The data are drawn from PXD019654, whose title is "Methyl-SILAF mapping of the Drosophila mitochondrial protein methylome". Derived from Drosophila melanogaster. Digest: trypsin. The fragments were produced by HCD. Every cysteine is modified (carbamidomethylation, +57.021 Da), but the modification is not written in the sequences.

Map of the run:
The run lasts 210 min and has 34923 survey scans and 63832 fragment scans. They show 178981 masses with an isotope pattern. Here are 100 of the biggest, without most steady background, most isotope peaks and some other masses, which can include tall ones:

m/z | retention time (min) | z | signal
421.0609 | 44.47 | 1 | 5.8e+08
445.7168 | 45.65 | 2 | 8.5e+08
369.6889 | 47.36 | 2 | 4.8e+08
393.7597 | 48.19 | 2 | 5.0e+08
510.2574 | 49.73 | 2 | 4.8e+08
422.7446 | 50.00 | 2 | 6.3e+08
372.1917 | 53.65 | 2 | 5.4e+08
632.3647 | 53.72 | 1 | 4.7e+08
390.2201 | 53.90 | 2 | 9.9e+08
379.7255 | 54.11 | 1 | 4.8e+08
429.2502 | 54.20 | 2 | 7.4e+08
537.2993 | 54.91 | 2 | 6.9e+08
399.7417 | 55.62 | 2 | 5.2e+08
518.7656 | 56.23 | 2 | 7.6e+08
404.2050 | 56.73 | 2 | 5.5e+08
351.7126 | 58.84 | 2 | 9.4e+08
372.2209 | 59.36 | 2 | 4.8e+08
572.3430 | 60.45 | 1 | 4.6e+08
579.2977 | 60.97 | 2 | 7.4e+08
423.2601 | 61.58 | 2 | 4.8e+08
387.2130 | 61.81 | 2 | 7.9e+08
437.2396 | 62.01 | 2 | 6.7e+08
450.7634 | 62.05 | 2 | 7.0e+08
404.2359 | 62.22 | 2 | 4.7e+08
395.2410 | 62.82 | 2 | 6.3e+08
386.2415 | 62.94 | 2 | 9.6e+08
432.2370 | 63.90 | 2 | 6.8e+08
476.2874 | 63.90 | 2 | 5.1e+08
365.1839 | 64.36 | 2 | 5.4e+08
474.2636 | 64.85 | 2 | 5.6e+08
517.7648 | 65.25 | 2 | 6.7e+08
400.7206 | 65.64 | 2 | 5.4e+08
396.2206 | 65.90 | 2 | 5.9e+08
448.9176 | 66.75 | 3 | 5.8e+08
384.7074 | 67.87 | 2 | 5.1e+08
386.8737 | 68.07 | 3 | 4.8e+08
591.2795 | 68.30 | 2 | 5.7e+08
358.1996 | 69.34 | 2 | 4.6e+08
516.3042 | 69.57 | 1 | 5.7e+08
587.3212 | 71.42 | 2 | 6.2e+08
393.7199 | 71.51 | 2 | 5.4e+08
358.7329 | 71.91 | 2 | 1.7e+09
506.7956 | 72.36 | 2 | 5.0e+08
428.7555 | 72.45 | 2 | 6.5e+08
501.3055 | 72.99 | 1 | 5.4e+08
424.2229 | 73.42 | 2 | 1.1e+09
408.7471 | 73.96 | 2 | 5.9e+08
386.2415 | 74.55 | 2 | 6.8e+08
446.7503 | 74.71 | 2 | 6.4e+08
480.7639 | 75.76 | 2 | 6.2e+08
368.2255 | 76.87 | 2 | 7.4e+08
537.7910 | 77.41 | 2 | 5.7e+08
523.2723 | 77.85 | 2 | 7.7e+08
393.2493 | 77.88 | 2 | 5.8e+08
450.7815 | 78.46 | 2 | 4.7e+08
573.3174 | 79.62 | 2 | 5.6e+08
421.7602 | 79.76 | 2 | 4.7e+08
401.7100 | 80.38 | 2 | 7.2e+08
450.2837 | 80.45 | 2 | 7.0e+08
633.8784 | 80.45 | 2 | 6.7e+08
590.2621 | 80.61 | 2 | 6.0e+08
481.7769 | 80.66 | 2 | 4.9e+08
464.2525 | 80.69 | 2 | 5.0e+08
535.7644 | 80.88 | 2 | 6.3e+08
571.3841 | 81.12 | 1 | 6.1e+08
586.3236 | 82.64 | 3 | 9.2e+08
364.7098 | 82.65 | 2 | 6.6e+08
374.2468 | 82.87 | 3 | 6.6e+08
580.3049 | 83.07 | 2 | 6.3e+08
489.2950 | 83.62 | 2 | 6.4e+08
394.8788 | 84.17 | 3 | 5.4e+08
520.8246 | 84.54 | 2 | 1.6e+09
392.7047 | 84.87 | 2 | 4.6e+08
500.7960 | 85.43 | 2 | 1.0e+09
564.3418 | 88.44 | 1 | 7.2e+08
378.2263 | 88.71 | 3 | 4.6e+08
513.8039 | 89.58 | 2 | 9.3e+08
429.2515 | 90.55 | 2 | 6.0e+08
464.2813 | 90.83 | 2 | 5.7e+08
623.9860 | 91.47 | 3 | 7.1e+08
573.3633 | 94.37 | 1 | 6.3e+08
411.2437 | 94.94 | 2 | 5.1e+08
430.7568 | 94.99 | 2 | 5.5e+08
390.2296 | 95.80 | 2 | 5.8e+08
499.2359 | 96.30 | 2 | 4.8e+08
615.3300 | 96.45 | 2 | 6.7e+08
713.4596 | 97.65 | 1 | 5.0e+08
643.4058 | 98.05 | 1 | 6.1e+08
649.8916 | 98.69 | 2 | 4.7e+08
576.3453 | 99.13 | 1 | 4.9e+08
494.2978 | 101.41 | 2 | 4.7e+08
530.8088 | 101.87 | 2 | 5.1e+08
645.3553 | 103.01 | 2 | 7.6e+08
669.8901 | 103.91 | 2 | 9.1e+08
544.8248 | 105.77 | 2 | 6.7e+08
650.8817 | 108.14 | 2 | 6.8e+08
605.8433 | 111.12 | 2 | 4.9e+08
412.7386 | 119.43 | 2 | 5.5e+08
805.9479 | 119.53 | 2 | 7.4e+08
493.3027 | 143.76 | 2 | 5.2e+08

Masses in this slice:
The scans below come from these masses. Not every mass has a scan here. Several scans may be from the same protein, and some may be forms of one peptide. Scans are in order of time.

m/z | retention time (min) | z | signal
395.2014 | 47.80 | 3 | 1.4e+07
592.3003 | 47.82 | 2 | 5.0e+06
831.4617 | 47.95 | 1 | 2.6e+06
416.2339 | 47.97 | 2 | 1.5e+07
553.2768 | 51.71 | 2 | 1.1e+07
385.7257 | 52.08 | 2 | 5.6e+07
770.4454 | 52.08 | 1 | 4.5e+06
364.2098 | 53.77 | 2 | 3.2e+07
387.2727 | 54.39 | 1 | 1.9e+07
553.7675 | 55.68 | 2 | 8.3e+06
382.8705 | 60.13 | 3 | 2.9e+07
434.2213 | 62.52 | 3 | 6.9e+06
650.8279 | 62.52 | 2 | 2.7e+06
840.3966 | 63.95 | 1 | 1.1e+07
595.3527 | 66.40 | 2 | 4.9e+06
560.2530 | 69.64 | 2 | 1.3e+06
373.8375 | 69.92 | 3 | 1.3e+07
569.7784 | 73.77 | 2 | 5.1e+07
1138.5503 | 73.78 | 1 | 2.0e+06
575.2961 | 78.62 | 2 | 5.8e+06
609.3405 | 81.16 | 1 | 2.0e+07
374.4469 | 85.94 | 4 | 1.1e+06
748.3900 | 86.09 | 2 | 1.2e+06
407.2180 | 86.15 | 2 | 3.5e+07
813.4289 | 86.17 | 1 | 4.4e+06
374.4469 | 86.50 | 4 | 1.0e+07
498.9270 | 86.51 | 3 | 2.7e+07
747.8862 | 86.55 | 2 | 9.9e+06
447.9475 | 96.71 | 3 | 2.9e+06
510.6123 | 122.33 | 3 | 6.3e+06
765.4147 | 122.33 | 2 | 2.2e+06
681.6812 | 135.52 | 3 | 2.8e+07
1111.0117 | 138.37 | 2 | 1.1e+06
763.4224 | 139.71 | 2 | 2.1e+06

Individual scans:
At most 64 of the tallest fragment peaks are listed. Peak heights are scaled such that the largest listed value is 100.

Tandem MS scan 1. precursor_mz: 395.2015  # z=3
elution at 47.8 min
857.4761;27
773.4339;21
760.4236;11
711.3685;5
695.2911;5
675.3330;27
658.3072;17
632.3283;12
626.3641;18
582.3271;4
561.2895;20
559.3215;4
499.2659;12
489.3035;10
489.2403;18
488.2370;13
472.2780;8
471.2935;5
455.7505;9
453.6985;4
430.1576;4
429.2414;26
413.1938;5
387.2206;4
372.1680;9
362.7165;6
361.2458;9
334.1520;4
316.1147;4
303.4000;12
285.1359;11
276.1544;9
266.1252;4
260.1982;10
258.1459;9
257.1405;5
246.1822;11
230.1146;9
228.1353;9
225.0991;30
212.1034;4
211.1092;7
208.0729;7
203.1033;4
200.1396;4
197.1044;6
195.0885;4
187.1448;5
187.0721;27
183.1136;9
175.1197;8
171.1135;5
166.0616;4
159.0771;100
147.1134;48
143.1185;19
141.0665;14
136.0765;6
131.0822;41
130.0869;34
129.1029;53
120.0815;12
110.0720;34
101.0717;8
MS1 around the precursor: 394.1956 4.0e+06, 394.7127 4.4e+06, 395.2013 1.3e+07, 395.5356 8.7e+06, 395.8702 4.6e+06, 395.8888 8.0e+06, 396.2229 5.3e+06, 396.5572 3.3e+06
Peaks accounted for:
ion	m/z
y1 +K	147.1134
y2 +L	260.1982
y3 +T	361.2458
y4 +Q	489.3035
y5 +H	626.3641
y6 +F	773.4339
y6²⁺	387.2206
y7²⁺ +H	455.7505
y8²⁺ +S	499.2659
b2 +DA	187.0721
b6	695.2911
y1-H2O	129.1029
y1-NH3	130.0869
y4-H2O	471.2935
y4-NH3	472.2780
b8-H2O²⁺	453.6985
a2	159.0771
SH-CO internal	197.1044
SH internal	225.0991
HF-CO internal	257.1405
HQ internal	266.1252
HF internal	285.1359
SHF internal	372.1680
FHQ internal	413.1938
Imm-Q	101.0717
Imm-H	110.0720
Imm-F	120.0815
Likeliest peptide: DASHFHQTLK
Certainty: 99%
Apparently also in the isolation window: SAAVPKDQIEK (3+), giving b3 230.1146, y2 276.1544, y5 632.3283, y6 760.4236, y7 857.4761

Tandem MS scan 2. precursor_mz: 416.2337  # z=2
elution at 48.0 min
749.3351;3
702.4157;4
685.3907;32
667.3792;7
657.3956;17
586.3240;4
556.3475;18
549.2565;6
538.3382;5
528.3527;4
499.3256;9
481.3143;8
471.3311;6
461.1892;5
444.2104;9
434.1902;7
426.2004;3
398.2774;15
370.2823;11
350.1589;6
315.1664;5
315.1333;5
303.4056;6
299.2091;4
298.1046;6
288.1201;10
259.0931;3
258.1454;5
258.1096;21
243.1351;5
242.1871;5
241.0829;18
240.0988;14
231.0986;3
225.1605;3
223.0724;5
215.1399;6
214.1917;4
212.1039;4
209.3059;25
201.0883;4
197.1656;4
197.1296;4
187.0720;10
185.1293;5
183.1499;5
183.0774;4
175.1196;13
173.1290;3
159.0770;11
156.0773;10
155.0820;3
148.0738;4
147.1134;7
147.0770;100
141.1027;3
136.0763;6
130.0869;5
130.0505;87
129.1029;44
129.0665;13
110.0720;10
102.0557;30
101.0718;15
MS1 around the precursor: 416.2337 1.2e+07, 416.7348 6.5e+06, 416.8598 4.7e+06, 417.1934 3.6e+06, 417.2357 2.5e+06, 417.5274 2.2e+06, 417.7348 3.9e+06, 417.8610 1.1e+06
Peaks accounted for:
ion	m/z
y1 +Q	147.0770
y4 +TGE	434.1902
b2 +KL	242.1871
b3 +G	299.2091
b4 +V	398.2774
b5 +T	499.3256
b6 +G	556.3475
b7 +E	685.3907
y1-H2O	129.0665
y1-NH3	130.0505
y2-H2O	258.1096
y2-NH3	259.0931
y3-H2O	315.1333
b2-NH3	225.1605
b5-H2O	481.3143
b6-H2O	538.3382
b7-H2O	667.3792
a2	214.1917
a4	370.2823
a5	471.3311
a6	528.3527
a7	657.3956
TG internal	159.0770
GE internal	187.0720
GVT internal	258.1454
TGE internal	288.1201
GVTG internal	315.1664
Imm-Q	101.0718
Imm-E	102.0557
Likeliest peptide: KLGVTGEQ
Certainty: 99%

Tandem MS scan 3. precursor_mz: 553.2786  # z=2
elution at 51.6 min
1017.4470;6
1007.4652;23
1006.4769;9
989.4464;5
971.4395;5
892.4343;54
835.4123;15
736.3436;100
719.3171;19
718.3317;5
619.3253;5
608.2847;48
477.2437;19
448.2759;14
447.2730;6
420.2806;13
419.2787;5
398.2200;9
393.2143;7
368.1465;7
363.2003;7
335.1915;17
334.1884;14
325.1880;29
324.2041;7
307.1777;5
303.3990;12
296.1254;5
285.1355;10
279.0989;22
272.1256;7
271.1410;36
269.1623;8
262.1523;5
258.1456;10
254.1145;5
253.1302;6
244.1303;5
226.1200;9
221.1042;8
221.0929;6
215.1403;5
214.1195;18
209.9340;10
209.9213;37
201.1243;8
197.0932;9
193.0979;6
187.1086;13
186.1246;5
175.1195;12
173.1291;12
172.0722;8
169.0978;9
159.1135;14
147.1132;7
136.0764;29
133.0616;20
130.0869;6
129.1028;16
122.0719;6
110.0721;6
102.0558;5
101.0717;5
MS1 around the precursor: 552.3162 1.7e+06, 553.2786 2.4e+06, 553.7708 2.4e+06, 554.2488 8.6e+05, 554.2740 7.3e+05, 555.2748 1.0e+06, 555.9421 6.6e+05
Peaks accounted for:
ion	m/z
y1 +R	175.1195
y2 +S	262.1523
y3 +T	363.2003
y4 +N	477.2437
y5 +M	608.2847
y6 +Q	736.3436
y7 +V	835.4123
y8 +G	892.4343
y9 +N	1006.4769
b2 +VN	214.1195
b3 +G	271.1410
y6-H2O	718.3317
y6-NH3	719.3171
y9-NH3	989.4464
b2-NH3	197.0932
b3-H2O	253.1302
b3-NH3	254.1145
a2	186.1246
NG internal	172.0722
Imm-Q	101.0717
Likeliest peptide: VNGVQMNTSR
Certainty: 99%

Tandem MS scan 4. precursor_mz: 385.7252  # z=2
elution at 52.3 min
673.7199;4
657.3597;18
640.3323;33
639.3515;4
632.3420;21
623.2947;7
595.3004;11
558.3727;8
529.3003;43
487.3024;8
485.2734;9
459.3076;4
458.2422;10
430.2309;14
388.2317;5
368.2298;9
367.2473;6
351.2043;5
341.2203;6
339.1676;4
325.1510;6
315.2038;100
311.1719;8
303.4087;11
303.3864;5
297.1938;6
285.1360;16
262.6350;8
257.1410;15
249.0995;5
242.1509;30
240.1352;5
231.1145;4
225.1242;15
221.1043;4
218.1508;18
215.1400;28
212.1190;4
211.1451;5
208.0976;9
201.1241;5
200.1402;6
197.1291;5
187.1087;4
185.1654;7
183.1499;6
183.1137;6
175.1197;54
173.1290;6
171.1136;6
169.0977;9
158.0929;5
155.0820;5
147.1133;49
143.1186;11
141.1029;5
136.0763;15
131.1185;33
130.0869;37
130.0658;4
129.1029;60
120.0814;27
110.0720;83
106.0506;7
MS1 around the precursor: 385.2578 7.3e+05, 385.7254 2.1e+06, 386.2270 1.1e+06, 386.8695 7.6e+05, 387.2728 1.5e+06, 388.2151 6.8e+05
Peaks accounted for:
ion	m/z
y1 +K	147.1133
y2 +A	218.1508
y3 +P	315.2038
y4 +D	430.2309
y5 +V	529.3003
y6 +Q	657.3597
b2 +LQ	242.1509
b3 +V	341.2203
y1-H2O	129.1029
y1-NH3	130.0869
y2-H2O	200.1402
y2-NH3	201.1241
y3-H2O	297.1938
y6-H2O	639.3515
y6-NH3	640.3323
b2-NH3	225.1242
Likeliest peptide: LQVDPAK
Certainty: 99%

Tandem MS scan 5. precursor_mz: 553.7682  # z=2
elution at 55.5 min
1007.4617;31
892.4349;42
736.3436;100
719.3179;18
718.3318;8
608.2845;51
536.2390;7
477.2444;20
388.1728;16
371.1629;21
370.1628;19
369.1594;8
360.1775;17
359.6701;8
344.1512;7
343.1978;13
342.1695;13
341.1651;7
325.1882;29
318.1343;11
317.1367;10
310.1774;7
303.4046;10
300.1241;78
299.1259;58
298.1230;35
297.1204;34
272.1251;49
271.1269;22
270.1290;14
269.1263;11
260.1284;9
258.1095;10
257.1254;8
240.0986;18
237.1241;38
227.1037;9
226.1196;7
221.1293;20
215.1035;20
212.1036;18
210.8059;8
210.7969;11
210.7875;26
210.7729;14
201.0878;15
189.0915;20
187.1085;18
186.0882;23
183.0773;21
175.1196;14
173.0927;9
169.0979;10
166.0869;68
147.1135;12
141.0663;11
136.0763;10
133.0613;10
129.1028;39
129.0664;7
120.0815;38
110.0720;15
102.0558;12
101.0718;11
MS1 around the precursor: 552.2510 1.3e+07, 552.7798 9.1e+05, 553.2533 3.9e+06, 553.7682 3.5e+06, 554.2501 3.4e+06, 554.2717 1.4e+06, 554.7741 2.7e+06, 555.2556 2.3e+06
Relative to scan 3, the neutral mass is about 0.98 Da heavier. Shared peaks include that scan's y1, y4, y5, y6 and y8. Moved by the same mass: that scan's b2 to 215.1035, b3 to 272.1251, y9 to 1007.4617.
Peaks accounted for:
ion	m/z
y1 +R	175.1196
y4 +NTS	477.2444
y5 +M	608.2845
y6 +Q	736.3436
y8 +GV	892.4349
y9 +N[Deamidated]	1007.4617
b2 +VN[Deamidated]	215.1035
b3 +G	272.1251
y6-H2O	718.3318
y6-NH3	719.3179
y6-H2O²⁺	359.6701
a2	187.1085
Imm-Q	101.0718
Likeliest peptide: VN[Deamidated]GVQMNTSR
Certainty: 99%

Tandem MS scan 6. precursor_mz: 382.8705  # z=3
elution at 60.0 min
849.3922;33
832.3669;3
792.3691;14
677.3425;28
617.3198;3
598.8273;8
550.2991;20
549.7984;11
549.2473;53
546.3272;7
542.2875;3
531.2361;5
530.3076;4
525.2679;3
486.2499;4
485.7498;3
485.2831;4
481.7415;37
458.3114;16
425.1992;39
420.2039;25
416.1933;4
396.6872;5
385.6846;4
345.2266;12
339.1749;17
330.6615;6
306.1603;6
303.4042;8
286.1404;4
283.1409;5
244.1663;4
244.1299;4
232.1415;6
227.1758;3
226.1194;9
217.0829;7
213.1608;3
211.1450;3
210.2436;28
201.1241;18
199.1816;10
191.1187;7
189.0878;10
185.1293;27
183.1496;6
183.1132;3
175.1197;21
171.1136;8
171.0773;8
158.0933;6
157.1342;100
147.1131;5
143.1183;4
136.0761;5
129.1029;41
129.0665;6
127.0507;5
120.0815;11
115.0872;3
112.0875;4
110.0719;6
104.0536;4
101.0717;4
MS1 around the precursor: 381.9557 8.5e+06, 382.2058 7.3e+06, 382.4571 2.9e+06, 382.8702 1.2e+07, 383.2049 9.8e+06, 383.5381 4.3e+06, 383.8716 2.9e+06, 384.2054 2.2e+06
Peaks accounted for:
ion	m/z
y1 +R	175.1197
y2 +M	306.1603
y3 +N	420.2039
y4 +E	549.2473
y5 +K	677.3425
y5²⁺	339.1749
y6 +D	792.3691
y6²⁺	396.6872
y7 +G	849.3922
y7²⁺	425.1992
y8²⁺ +L	481.7415
b2 +AL	185.1293
y1-NH3	158.0933
y4-H2O	531.2361
y5-NH3²⁺	330.6615
y7-NH3	832.3669
y7-H2O²⁺	416.1933
a2	157.1342
LG-CO internal	143.1183
LG internal	171.1136
LL-CO internal	199.1816
LL internal	227.1758
DK internal	244.1299
LGD internal	286.1404
Imm-M	104.0536
Imm-R-NH3	112.0875
Likeliest peptide: ALLGDKENMR
Certainty: 99%

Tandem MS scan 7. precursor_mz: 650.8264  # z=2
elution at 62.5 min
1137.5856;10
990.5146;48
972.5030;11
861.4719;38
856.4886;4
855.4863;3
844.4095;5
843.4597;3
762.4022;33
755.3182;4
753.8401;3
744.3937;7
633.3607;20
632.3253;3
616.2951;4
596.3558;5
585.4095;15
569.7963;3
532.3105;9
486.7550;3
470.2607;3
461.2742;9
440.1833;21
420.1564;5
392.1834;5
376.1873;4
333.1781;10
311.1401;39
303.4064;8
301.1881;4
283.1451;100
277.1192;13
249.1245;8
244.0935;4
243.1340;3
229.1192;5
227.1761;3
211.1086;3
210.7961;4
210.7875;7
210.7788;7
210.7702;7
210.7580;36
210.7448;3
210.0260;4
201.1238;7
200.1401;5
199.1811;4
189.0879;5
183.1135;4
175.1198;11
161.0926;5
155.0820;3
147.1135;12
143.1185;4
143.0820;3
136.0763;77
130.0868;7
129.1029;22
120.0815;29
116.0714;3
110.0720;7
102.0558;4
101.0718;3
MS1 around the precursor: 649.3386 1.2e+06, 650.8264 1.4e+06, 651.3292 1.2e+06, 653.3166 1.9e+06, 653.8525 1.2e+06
Peaks accounted for:
ion	m/z
y1 +K	147.1135
y3 +GE	333.1781
y4 +K	461.2742
y5 +A	532.3105
y6 +T	633.3607
y7 +E	762.4022
y8 +V	861.4719
y9 +E	990.5146
y10 +F	1137.5856
b2 +YF	311.1401
b3 +E	440.1833
y1-H2O	129.1029
y1-NH3	130.0868
y7-H2O	744.3937
y8-H2O	843.4597
y9-H2O	972.5030
y9-H2O²⁺	486.7550
a2	283.1451
AK internal	200.1401
EV-CO internal	201.1238
EV-H2O internal	211.1086
EV internal	229.1192
FE-CO internal	249.1245
FE internal	277.1192
TAK internal	301.1881
FEV internal	376.1873
Imm-E	102.0558
Imm-F	120.0815
Imm-Y	136.0763
Likeliest peptide: YFEVETAKGEK
Certainty: 99%

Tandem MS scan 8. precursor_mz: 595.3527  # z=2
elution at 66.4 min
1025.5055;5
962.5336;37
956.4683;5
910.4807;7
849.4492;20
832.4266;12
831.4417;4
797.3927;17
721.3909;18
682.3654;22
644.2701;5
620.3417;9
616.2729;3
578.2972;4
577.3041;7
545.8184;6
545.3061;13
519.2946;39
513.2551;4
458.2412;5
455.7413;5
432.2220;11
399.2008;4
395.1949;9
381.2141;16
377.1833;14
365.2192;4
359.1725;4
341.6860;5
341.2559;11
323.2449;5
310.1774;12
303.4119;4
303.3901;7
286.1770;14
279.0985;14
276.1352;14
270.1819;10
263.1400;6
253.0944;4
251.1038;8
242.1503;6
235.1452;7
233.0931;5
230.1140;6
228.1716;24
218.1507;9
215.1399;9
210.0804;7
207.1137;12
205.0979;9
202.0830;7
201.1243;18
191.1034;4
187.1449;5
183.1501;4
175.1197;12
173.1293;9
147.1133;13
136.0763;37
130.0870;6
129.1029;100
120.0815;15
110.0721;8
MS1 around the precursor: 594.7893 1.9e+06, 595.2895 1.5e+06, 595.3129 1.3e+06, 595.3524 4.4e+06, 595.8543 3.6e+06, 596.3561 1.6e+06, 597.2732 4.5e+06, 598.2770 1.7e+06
Peaks accounted for:
ion	m/z
y1 +K	147.1133
y2 +A	218.1507
y3 +F	365.2192
y5 +PG	519.2946
y6 +T	620.3417
y7 +T	721.3909
y8 +Q	849.4492
y9 +I	962.5336
y10²⁺ +K	545.8184
b2 +VK	228.1716
b3 +I	341.2559
y1-H2O	129.1029
y1-NH3	130.0870
y2-NH3	201.1243
y8-H2O	831.4417
y8-NH3	832.4266
b3-H2O	323.2449
GFA internal	276.1352
Imm-F	120.0815
Likeliest peptide: VKIQTTPGFAK
Certainty: 99%

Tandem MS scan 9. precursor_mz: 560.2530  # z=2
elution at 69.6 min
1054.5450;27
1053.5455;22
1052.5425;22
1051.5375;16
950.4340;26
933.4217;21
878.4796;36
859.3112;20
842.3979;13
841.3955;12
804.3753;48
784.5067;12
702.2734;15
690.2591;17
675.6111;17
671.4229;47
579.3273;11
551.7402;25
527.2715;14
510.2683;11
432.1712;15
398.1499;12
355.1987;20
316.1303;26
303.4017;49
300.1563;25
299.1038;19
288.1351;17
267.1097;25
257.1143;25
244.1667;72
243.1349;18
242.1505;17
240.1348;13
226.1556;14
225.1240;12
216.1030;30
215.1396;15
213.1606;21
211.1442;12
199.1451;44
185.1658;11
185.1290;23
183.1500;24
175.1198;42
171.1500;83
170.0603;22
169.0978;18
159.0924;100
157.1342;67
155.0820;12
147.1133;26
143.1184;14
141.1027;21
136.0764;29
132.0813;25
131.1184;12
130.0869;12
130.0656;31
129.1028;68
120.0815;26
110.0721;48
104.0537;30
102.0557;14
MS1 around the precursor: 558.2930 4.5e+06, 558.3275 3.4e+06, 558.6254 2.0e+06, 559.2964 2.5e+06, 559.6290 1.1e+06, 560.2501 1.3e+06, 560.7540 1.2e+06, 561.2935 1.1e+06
Peaks accounted for:
ion	m/z
y1 +K	147.1133
y2 +P	244.1667
y4 +HE	510.2683
y6 +YM	804.3753
y7 +E	933.4217
b2 +WE	316.1303
y1-H2O	129.1028
y1-NH3	130.0869
y2-H2O	226.1556
y3-H2O	355.1987
a2	288.1351
precursor-NH3²⁺	551.7402
MHE internal	398.1499
YMH internal	432.1712
Imm-E	102.0557
Imm-M	104.0537
Imm-H	110.0721
Imm-Y	136.0764
Imm-W	159.0924
Likeliest peptide: WEYMHEPK
Certainty: 99%

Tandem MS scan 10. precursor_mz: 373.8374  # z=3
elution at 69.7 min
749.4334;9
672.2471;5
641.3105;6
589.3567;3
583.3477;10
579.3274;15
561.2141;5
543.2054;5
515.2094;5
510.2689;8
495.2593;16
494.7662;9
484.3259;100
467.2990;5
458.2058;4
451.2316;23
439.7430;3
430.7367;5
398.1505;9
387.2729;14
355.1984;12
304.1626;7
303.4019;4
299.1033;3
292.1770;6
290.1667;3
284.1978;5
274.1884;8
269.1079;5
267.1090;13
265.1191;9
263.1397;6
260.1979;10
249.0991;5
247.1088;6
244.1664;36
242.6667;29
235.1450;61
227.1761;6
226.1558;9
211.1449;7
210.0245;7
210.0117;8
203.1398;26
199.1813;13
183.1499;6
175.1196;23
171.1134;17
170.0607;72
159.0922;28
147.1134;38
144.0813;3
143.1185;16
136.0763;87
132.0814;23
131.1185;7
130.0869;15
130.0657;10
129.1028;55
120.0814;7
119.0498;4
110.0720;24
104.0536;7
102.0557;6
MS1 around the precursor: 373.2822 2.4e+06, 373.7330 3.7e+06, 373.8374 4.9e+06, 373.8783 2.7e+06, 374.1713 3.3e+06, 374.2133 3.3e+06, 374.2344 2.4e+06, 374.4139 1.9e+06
Same neutral mass as scan 9, at another charge and at about the same time. Recurring here: scan 9's y1, y2 and y4.
Peaks accounted for:
ion	m/z
y1 +K	147.1134
y2 +P	244.1664
y4 +HE	510.2689
y5 +M	641.3105
y1-H2O	129.1028
y1-NH3	130.0869
y2-H2O	226.1558
y3-H2O	355.1984
y7-H2O²⁺	458.2058
MHE internal	398.1505
EYMH internal	561.2141
Imm-E	102.0557
Imm-M	104.0536
Imm-H	110.0720
Imm-Y	136.0763
Imm-W	159.0922
Likeliest peptide: WEYMHEPK
Certainty: 99%

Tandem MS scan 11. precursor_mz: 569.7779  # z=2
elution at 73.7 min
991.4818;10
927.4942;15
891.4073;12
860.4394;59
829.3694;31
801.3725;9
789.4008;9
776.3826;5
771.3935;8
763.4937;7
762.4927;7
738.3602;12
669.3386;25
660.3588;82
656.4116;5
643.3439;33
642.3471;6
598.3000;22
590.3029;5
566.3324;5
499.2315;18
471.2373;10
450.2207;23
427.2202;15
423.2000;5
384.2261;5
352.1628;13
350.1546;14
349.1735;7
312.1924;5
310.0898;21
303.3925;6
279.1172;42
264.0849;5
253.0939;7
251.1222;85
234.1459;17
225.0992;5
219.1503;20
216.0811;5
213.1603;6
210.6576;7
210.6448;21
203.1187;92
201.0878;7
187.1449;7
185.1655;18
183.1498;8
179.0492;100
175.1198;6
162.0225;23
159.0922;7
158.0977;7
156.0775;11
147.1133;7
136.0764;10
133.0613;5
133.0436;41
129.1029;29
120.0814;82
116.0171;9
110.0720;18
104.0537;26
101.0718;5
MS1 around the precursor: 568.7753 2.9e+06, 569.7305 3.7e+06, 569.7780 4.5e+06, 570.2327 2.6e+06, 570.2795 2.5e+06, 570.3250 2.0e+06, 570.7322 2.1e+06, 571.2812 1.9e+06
Peaks accounted for:
ion	m/z
y1 +K	147.1133
y2 +S	234.1459
y3 +D	349.1735
y4 +T	450.2207
y6 +PI	660.3588
y7 +E	789.4008
y8 +A	860.4394
y9 +M	991.4818
b2 +FM	279.1172
b3 +A	350.1546
y1-H2O	129.1029
y6-H2O	642.3471
y7-H2O	771.3935
a2	251.1222
PIT internal	312.1924
PITD internal	427.2202
Imm-M	104.0537
Imm-F	120.0814
Likeliest peptide: FMAEPITDSK
Certainty: 99%

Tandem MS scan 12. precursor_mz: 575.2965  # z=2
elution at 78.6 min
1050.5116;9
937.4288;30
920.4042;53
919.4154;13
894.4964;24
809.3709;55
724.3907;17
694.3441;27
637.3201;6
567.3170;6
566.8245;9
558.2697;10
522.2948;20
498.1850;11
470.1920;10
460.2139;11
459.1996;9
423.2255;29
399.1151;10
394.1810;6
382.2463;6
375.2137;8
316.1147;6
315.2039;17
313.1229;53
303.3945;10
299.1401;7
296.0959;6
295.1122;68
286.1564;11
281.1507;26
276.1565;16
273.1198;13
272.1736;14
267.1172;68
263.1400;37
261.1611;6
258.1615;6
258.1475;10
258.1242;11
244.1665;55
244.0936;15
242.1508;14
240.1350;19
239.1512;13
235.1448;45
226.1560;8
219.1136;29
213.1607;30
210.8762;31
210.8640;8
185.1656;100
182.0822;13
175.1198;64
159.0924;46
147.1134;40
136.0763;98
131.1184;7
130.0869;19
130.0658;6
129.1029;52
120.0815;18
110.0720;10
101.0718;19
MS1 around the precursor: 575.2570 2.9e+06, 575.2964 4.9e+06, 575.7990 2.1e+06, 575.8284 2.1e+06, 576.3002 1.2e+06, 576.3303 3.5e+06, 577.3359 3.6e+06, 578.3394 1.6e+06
Peaks accounted for:
ion	m/z
y1 +K	147.1134
y2 +E	276.1565
y3 +F	423.2255
y4 +V	522.2948
y5 +D	637.3201
y6 +G	694.3441
y7 +D	809.3709
y8 +Q	937.4288
y9 +L	1050.5116
b2 +VL	213.1607
y1-H2O	129.1029
y1-NH3	130.0869
y2-H2O	258.1475
y8-H2O	919.4154
y8-NH3	920.4042
y8-H2O²⁺	460.2139
a2	185.1656
Imm-Q	101.0718
Imm-F	120.0815
Likeliest peptide: VLQDGDVFEK
Certainty: 99%

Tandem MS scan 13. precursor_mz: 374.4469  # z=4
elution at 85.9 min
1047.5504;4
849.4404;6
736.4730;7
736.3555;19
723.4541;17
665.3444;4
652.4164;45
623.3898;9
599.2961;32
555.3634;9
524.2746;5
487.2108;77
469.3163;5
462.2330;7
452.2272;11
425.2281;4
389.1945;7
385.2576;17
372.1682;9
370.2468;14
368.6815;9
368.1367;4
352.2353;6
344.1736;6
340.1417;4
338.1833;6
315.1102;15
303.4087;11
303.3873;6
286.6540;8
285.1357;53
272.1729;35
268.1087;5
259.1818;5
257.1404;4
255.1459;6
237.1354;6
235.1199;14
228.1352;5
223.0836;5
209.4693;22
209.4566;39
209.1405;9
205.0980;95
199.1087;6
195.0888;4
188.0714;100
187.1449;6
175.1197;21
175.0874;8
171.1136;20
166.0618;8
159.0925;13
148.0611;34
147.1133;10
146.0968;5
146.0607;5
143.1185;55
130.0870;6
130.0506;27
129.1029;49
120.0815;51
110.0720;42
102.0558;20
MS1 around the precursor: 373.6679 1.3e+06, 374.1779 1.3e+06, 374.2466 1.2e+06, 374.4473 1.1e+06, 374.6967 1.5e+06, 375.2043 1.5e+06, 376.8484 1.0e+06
Peaks accounted for:
ion	m/z
y1 +R	175.1197
y2 +Y	338.1833
y3 +N	452.2272
y4 +F	599.2961
y5 +H	736.3555
y5²⁺	368.6815
y6 +I	849.4404
y6²⁺	425.2281
y8 +PT	1047.5504
y8²⁺	524.2746
b3²⁺ +NPH	175.0874
Imm-H	110.0720
Imm-F	120.0815
Likeliest peptide: NPHVPTIHFNYR
Certainty: 99%

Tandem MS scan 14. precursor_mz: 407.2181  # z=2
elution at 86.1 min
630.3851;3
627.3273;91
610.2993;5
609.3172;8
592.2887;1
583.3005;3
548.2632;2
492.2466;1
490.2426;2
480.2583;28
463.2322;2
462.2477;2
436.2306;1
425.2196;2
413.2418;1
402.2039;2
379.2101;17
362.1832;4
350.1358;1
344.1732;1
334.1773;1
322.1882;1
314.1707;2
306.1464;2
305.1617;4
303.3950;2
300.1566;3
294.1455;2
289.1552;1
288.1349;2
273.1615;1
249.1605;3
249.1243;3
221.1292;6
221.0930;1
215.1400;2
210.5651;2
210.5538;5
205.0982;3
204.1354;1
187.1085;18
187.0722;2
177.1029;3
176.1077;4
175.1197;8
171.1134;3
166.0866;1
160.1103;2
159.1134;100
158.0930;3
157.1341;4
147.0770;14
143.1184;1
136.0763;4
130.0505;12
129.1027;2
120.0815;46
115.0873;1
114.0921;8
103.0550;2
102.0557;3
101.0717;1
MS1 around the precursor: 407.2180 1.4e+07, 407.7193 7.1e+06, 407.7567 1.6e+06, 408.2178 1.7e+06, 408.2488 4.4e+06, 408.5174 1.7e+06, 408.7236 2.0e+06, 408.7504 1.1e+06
Peaks accounted for:
ion	m/z
y1 +R	175.1197
y2 +F	322.1882
y3 +G	379.2101
y4 +T	480.2583
y5 +F	627.3273
y5²⁺	314.1707
b2 +SV	187.1085
b3 +F	334.1773
b5 +TG	492.2466
y1-NH3	158.0930
y2-NH3	305.1617
y3-NH3	362.1832
y4-H2O	462.2477
y4-NH3	463.2322
y5-H2O	609.3172
y5-NH3	610.2993
a2	159.1134
GF-CO internal	177.1029
GF internal	205.0982
FT-CO internal	221.1292
FT internal	249.1243
FTG-H2O internal	288.1349
FTG internal	306.1464
Imm-F	120.0815
Likeliest peptide: SVFTGFR
Certainty: 99%

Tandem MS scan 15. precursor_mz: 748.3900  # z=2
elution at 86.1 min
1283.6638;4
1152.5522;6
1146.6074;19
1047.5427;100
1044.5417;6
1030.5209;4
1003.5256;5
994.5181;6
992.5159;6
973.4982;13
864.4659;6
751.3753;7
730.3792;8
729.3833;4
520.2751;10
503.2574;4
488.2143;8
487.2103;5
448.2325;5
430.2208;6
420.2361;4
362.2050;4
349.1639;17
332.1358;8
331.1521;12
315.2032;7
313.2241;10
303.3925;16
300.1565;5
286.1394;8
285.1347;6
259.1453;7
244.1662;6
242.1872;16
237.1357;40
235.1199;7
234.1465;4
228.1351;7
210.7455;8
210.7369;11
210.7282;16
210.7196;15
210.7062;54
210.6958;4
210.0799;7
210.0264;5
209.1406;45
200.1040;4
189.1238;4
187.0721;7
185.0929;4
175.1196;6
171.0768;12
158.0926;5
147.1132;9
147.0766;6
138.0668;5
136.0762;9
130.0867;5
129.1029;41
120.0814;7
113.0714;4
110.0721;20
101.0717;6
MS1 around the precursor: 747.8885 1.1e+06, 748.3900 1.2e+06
Peaks accounted for:
ion	m/z
y1 +R	175.1196
y8	1047.5427
y9 +V	1146.6074
y10 +H	1283.6638
b3 +NPH	349.1639
b4 +V	448.2325
y1-NH3	158.0926
y8-NH3	1030.5209
b3-H2O	331.1521
b3-NH3	332.1358
b4-H2O	430.2208
a4	420.2361
Imm-H	110.0721
Imm-F	120.0814
Imm-Y	136.0762
Likeliest peptide: NPHVPTIHFNYR selected as M+1
Certainty: 70%

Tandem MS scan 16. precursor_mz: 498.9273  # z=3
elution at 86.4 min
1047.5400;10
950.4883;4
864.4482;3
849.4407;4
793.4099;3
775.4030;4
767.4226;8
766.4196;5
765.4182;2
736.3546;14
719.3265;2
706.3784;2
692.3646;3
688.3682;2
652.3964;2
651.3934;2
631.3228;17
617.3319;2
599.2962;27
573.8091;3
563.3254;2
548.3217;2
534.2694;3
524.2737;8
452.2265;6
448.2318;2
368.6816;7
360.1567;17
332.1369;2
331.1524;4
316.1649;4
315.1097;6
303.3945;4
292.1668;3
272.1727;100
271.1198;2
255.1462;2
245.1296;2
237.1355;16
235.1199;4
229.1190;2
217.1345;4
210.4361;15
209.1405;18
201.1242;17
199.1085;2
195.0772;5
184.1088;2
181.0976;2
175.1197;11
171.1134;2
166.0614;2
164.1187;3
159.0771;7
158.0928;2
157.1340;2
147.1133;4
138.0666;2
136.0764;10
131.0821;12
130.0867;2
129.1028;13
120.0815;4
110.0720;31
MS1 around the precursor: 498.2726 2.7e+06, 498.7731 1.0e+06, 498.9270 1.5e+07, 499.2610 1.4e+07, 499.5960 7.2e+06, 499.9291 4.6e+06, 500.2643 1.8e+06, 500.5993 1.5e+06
Same neutral mass as scan 13, at another charge and at about the same time. Shared peaks include that scan's y1, y3, y4, y5, y5²⁺, y6, y8 and y8²⁺.
Peaks accounted for:
ion	m/z
y1 +R	175.1197
y3 +NY	452.2265
y4 +F	599.2962
y5 +H	736.3546
y5²⁺	368.6816
y6 +I	849.4407
y7 +T	950.4883
y8 +P	1047.5400
y8²⁺	524.2737
y9²⁺ +V	573.8091
b4	448.2318
y1-NH3	158.0928
y5-NH3	719.3265
b2-NH3	195.0772
b3-H2O	331.1524
b3-NH3	332.1369
a2	184.1088
Imm-H	110.0720
Imm-F	120.0815
Imm-Y	136.0764
Likeliest peptide: NPHVPTIHFNYR
Certainty: 99%

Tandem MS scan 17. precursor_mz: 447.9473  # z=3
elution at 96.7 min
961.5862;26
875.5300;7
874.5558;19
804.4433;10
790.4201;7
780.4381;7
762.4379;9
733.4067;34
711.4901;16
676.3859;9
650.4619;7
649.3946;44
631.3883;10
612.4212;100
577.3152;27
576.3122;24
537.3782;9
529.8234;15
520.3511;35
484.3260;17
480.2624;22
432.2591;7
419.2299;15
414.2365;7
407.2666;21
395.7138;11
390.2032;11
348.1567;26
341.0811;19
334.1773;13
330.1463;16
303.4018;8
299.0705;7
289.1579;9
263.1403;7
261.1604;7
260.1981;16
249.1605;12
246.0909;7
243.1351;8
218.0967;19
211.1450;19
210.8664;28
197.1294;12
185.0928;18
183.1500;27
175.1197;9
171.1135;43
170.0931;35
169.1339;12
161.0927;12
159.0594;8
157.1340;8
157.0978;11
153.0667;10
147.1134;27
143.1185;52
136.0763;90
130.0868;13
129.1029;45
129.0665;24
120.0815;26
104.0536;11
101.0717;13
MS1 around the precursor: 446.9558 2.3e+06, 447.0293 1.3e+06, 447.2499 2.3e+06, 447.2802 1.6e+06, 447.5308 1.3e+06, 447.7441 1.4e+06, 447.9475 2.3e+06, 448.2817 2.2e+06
Peaks accounted for:
ion	m/z
y1 +K	147.1134
y5	612.4212
y6 +V	711.4901
y7 +Y	874.5558
y8 +S	961.5862
y9²⁺ +P	529.8234
b2 +AV	171.1135
y1-H2O	129.1029
y1-NH3	130.0868
a2	143.1185
PSY-H2O internal	330.1463
PSY internal	348.1567
Imm-Y	136.0763
Likeliest peptide: AVIPSYVPLVRK
Certainty: 99%
Apparently also in the isolation window: VKVPLIIGSGVTR (3+), giving y1 175.1197, y4 432.2591, b5 537.3782, y6 576.3122, b6 650.4619

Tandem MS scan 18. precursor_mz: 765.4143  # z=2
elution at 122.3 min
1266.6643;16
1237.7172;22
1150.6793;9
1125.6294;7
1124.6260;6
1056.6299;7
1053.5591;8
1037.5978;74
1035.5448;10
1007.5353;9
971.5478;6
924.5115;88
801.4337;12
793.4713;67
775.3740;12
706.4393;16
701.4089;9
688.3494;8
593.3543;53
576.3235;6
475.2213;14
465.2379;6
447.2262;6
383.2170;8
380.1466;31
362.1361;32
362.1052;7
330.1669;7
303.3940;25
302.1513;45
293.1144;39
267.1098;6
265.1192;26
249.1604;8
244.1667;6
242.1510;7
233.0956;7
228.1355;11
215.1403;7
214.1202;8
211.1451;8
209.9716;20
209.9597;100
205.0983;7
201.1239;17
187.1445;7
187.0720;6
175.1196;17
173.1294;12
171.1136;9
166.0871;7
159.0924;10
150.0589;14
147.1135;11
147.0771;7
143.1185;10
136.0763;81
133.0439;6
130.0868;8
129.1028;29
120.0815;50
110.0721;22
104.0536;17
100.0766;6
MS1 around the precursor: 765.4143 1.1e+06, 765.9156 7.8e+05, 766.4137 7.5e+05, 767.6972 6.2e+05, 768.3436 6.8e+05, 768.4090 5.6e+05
Peaks accounted for:
ion	m/z
y1 +R	175.1196
y3 +HA	383.2170
y5 +PL	593.3543
y6 +L	706.4393
y7 +S	793.4713
y8 +M	924.5115
y9 +L	1037.5978
y10 +I	1150.6793
y11 +S	1237.7172
b2 +YE	293.1144
b3 +S	380.1466
y5-NH3	576.3235
b3-H2O	362.1361
b4-H2O	475.2213
b11-H2O	1266.6643
a2	265.1192
SI-CO internal	173.1294
SI internal	201.1239
LP internal	211.1451
ESI internal	330.1669
Imm-M	104.0536
Imm-H	110.0721
Imm-Y	136.0763
Likeliest peptide: YESILMSLPLHAR
Certainty: 99%

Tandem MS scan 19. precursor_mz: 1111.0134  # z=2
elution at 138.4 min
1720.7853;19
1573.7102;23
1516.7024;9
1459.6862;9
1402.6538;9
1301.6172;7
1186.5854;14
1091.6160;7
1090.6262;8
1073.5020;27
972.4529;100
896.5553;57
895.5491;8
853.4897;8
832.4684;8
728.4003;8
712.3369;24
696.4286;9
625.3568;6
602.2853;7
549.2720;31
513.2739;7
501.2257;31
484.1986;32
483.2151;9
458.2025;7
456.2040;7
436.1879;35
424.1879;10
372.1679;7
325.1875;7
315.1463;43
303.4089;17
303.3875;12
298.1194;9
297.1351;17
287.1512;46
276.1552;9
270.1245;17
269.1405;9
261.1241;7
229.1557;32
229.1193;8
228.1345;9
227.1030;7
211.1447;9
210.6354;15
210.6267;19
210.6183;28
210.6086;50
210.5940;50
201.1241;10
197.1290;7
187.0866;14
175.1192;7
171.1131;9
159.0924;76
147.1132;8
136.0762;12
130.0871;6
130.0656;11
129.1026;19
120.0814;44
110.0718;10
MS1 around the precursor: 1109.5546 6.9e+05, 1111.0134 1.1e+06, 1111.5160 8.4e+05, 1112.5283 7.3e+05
Peaks accounted for:
ion	m/z
y1 +K	147.1132
y2 +E	276.1552
y3 +C	436.1879
y4 +L	549.2720
y5 +Y	712.3369
y7 +PY	972.4529
y8 +T	1073.5020
y9 +L	1186.5854
y10 +D	1301.6172
y11 +T	1402.6538
y12 +G	1459.6862
y13 +G	1516.7024
y15 +FG	1720.7853
b2 +QW	315.1463
b3 +W	501.2257
y1-H2O	129.1026
y1-NH3	130.0871
b2-H2O	297.1351
b2-NH3	298.1194
b3-H2O	483.2151
b3-NH3	484.1986
a2	287.1512
DL-CO internal	201.1241
DL internal	229.1193
PY internal	261.1241
PYY internal	424.1879
Imm-F	120.0814
Imm-Y	136.0762
Imm-W	159.0924
Likeliest peptide: QWWFGGGTDLTPYYLCEK
Certainty: 99%

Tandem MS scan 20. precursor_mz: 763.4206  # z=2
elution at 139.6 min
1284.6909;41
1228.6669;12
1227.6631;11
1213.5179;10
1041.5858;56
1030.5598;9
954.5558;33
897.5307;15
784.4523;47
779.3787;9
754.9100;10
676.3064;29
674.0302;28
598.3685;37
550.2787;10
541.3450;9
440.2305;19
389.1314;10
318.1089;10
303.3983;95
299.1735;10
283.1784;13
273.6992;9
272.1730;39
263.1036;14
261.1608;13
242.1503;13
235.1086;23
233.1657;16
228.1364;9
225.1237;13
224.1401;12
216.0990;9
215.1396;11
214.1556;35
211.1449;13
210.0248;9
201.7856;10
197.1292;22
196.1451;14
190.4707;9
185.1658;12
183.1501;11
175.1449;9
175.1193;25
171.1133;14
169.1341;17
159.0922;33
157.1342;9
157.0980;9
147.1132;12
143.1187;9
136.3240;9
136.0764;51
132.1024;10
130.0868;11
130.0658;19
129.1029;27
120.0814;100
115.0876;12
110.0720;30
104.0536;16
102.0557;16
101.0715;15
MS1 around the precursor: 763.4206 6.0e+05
Peaks accounted for:
ion	m/z
y1 +R	175.1193
y2 +P	272.1730
y5 +GLV	541.3450
y6 +G	598.3685
y7 +W	784.4523
y8 +L	897.5307
y9 +G	954.5558
y10 +S	1041.5858
y11 +W	1227.6631
y12 +G	1284.6909
b2 +QL	242.1503
b3 +G	299.1735
b2-H2O	224.1401
b2-NH3	225.1237
a1	101.0715
a2	214.1556
precursor-NH3²⁺	754.9100
GGL internal	228.1364
Imm-W	159.0922
y11 iso1	1228.6669
Likeliest peptide: QLGWSGLWGGLVPR
Certainty: 99%

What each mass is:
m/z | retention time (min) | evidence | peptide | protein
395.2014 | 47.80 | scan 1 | DASHFHQTLK | Coprox
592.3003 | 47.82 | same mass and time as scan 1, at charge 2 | DASHFHQTLK | Coprox
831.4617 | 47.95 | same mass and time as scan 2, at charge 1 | KLGVTGEQ | Mpcp1
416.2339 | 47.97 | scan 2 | KLGVTGEQ | Mpcp1
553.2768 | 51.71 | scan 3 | VNGVQMNTSR | Coprox
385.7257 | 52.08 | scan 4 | LQVDPAK | Mpcp1
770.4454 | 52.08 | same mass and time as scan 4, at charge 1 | LQVDPAK | Mpcp1
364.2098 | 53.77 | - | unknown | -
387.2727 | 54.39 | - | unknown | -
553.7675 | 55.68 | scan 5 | VN[Deamidated]GVQMNTSR | Coprox
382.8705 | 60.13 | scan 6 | ALLGDKENMR | Coprox
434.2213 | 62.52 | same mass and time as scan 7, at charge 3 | YFEVETAKGEK | Coprox
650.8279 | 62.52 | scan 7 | YFEVETAKGEK | Coprox
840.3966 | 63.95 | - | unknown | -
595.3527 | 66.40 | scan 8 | VKIQTTPGFAK | Mpcp1
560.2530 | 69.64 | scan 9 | WEYMHEPK | Coprox
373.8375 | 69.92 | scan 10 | WEYMHEPK | Coprox
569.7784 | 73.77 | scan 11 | FMAEPITDSK | Coprox
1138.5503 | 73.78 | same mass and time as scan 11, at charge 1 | FMAEPITDSK | Coprox
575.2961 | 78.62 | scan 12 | VLQDGDVFEK | Coprox
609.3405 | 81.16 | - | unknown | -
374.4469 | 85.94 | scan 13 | NPHVPTIHFNYR | Coprox
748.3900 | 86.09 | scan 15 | NPHVPTIHFNYR selected as M+1 (uncertain) | Coprox, if the peptide is right
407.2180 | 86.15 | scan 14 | SVFTGFR | Mpcp1
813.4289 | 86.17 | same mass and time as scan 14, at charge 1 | SVFTGFR | Mpcp1
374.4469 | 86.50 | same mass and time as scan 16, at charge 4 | NPHVPTIHFNYR | Coprox
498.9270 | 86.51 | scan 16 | NPHVPTIHFNYR | Coprox
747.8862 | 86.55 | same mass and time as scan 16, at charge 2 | NPHVPTIHFNYR | Coprox
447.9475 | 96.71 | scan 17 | AVIPSYVPLVRK | Coprox
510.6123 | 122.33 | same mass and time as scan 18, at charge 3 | YESILMSLPLHAR | Coprox
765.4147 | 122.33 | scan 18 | YESILMSLPLHAR | Coprox
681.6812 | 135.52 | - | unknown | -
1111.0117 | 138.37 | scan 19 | QWWFGGGTDLTPYYLCEK | Coprox
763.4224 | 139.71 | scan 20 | QLGWSGLWGGLVPR | Mpcp1

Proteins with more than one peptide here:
- Scans 1, 3, 5, 6, 7, 9, 10, 11, 12, 13, 16, 17, 18 and 19: 11 peptides of Oxygen-dependent coproporphyrinogen-III oxidase (Coprox, Q9V3D2). These scans cover residues 57-86, 131-140, 188-238, 297-308 and 351-371 of its 390 residues. Scan 15 may belong here too.
- Scans 2, 4, 8, 14 and 20: 5 peptides of Phosphate carrier protein, mitochondrial (Mpcp1, Q7JUS9). These scans cover residues 103-109, 112-118, 198-208, 315-328 and 367-374 of its 374 residues.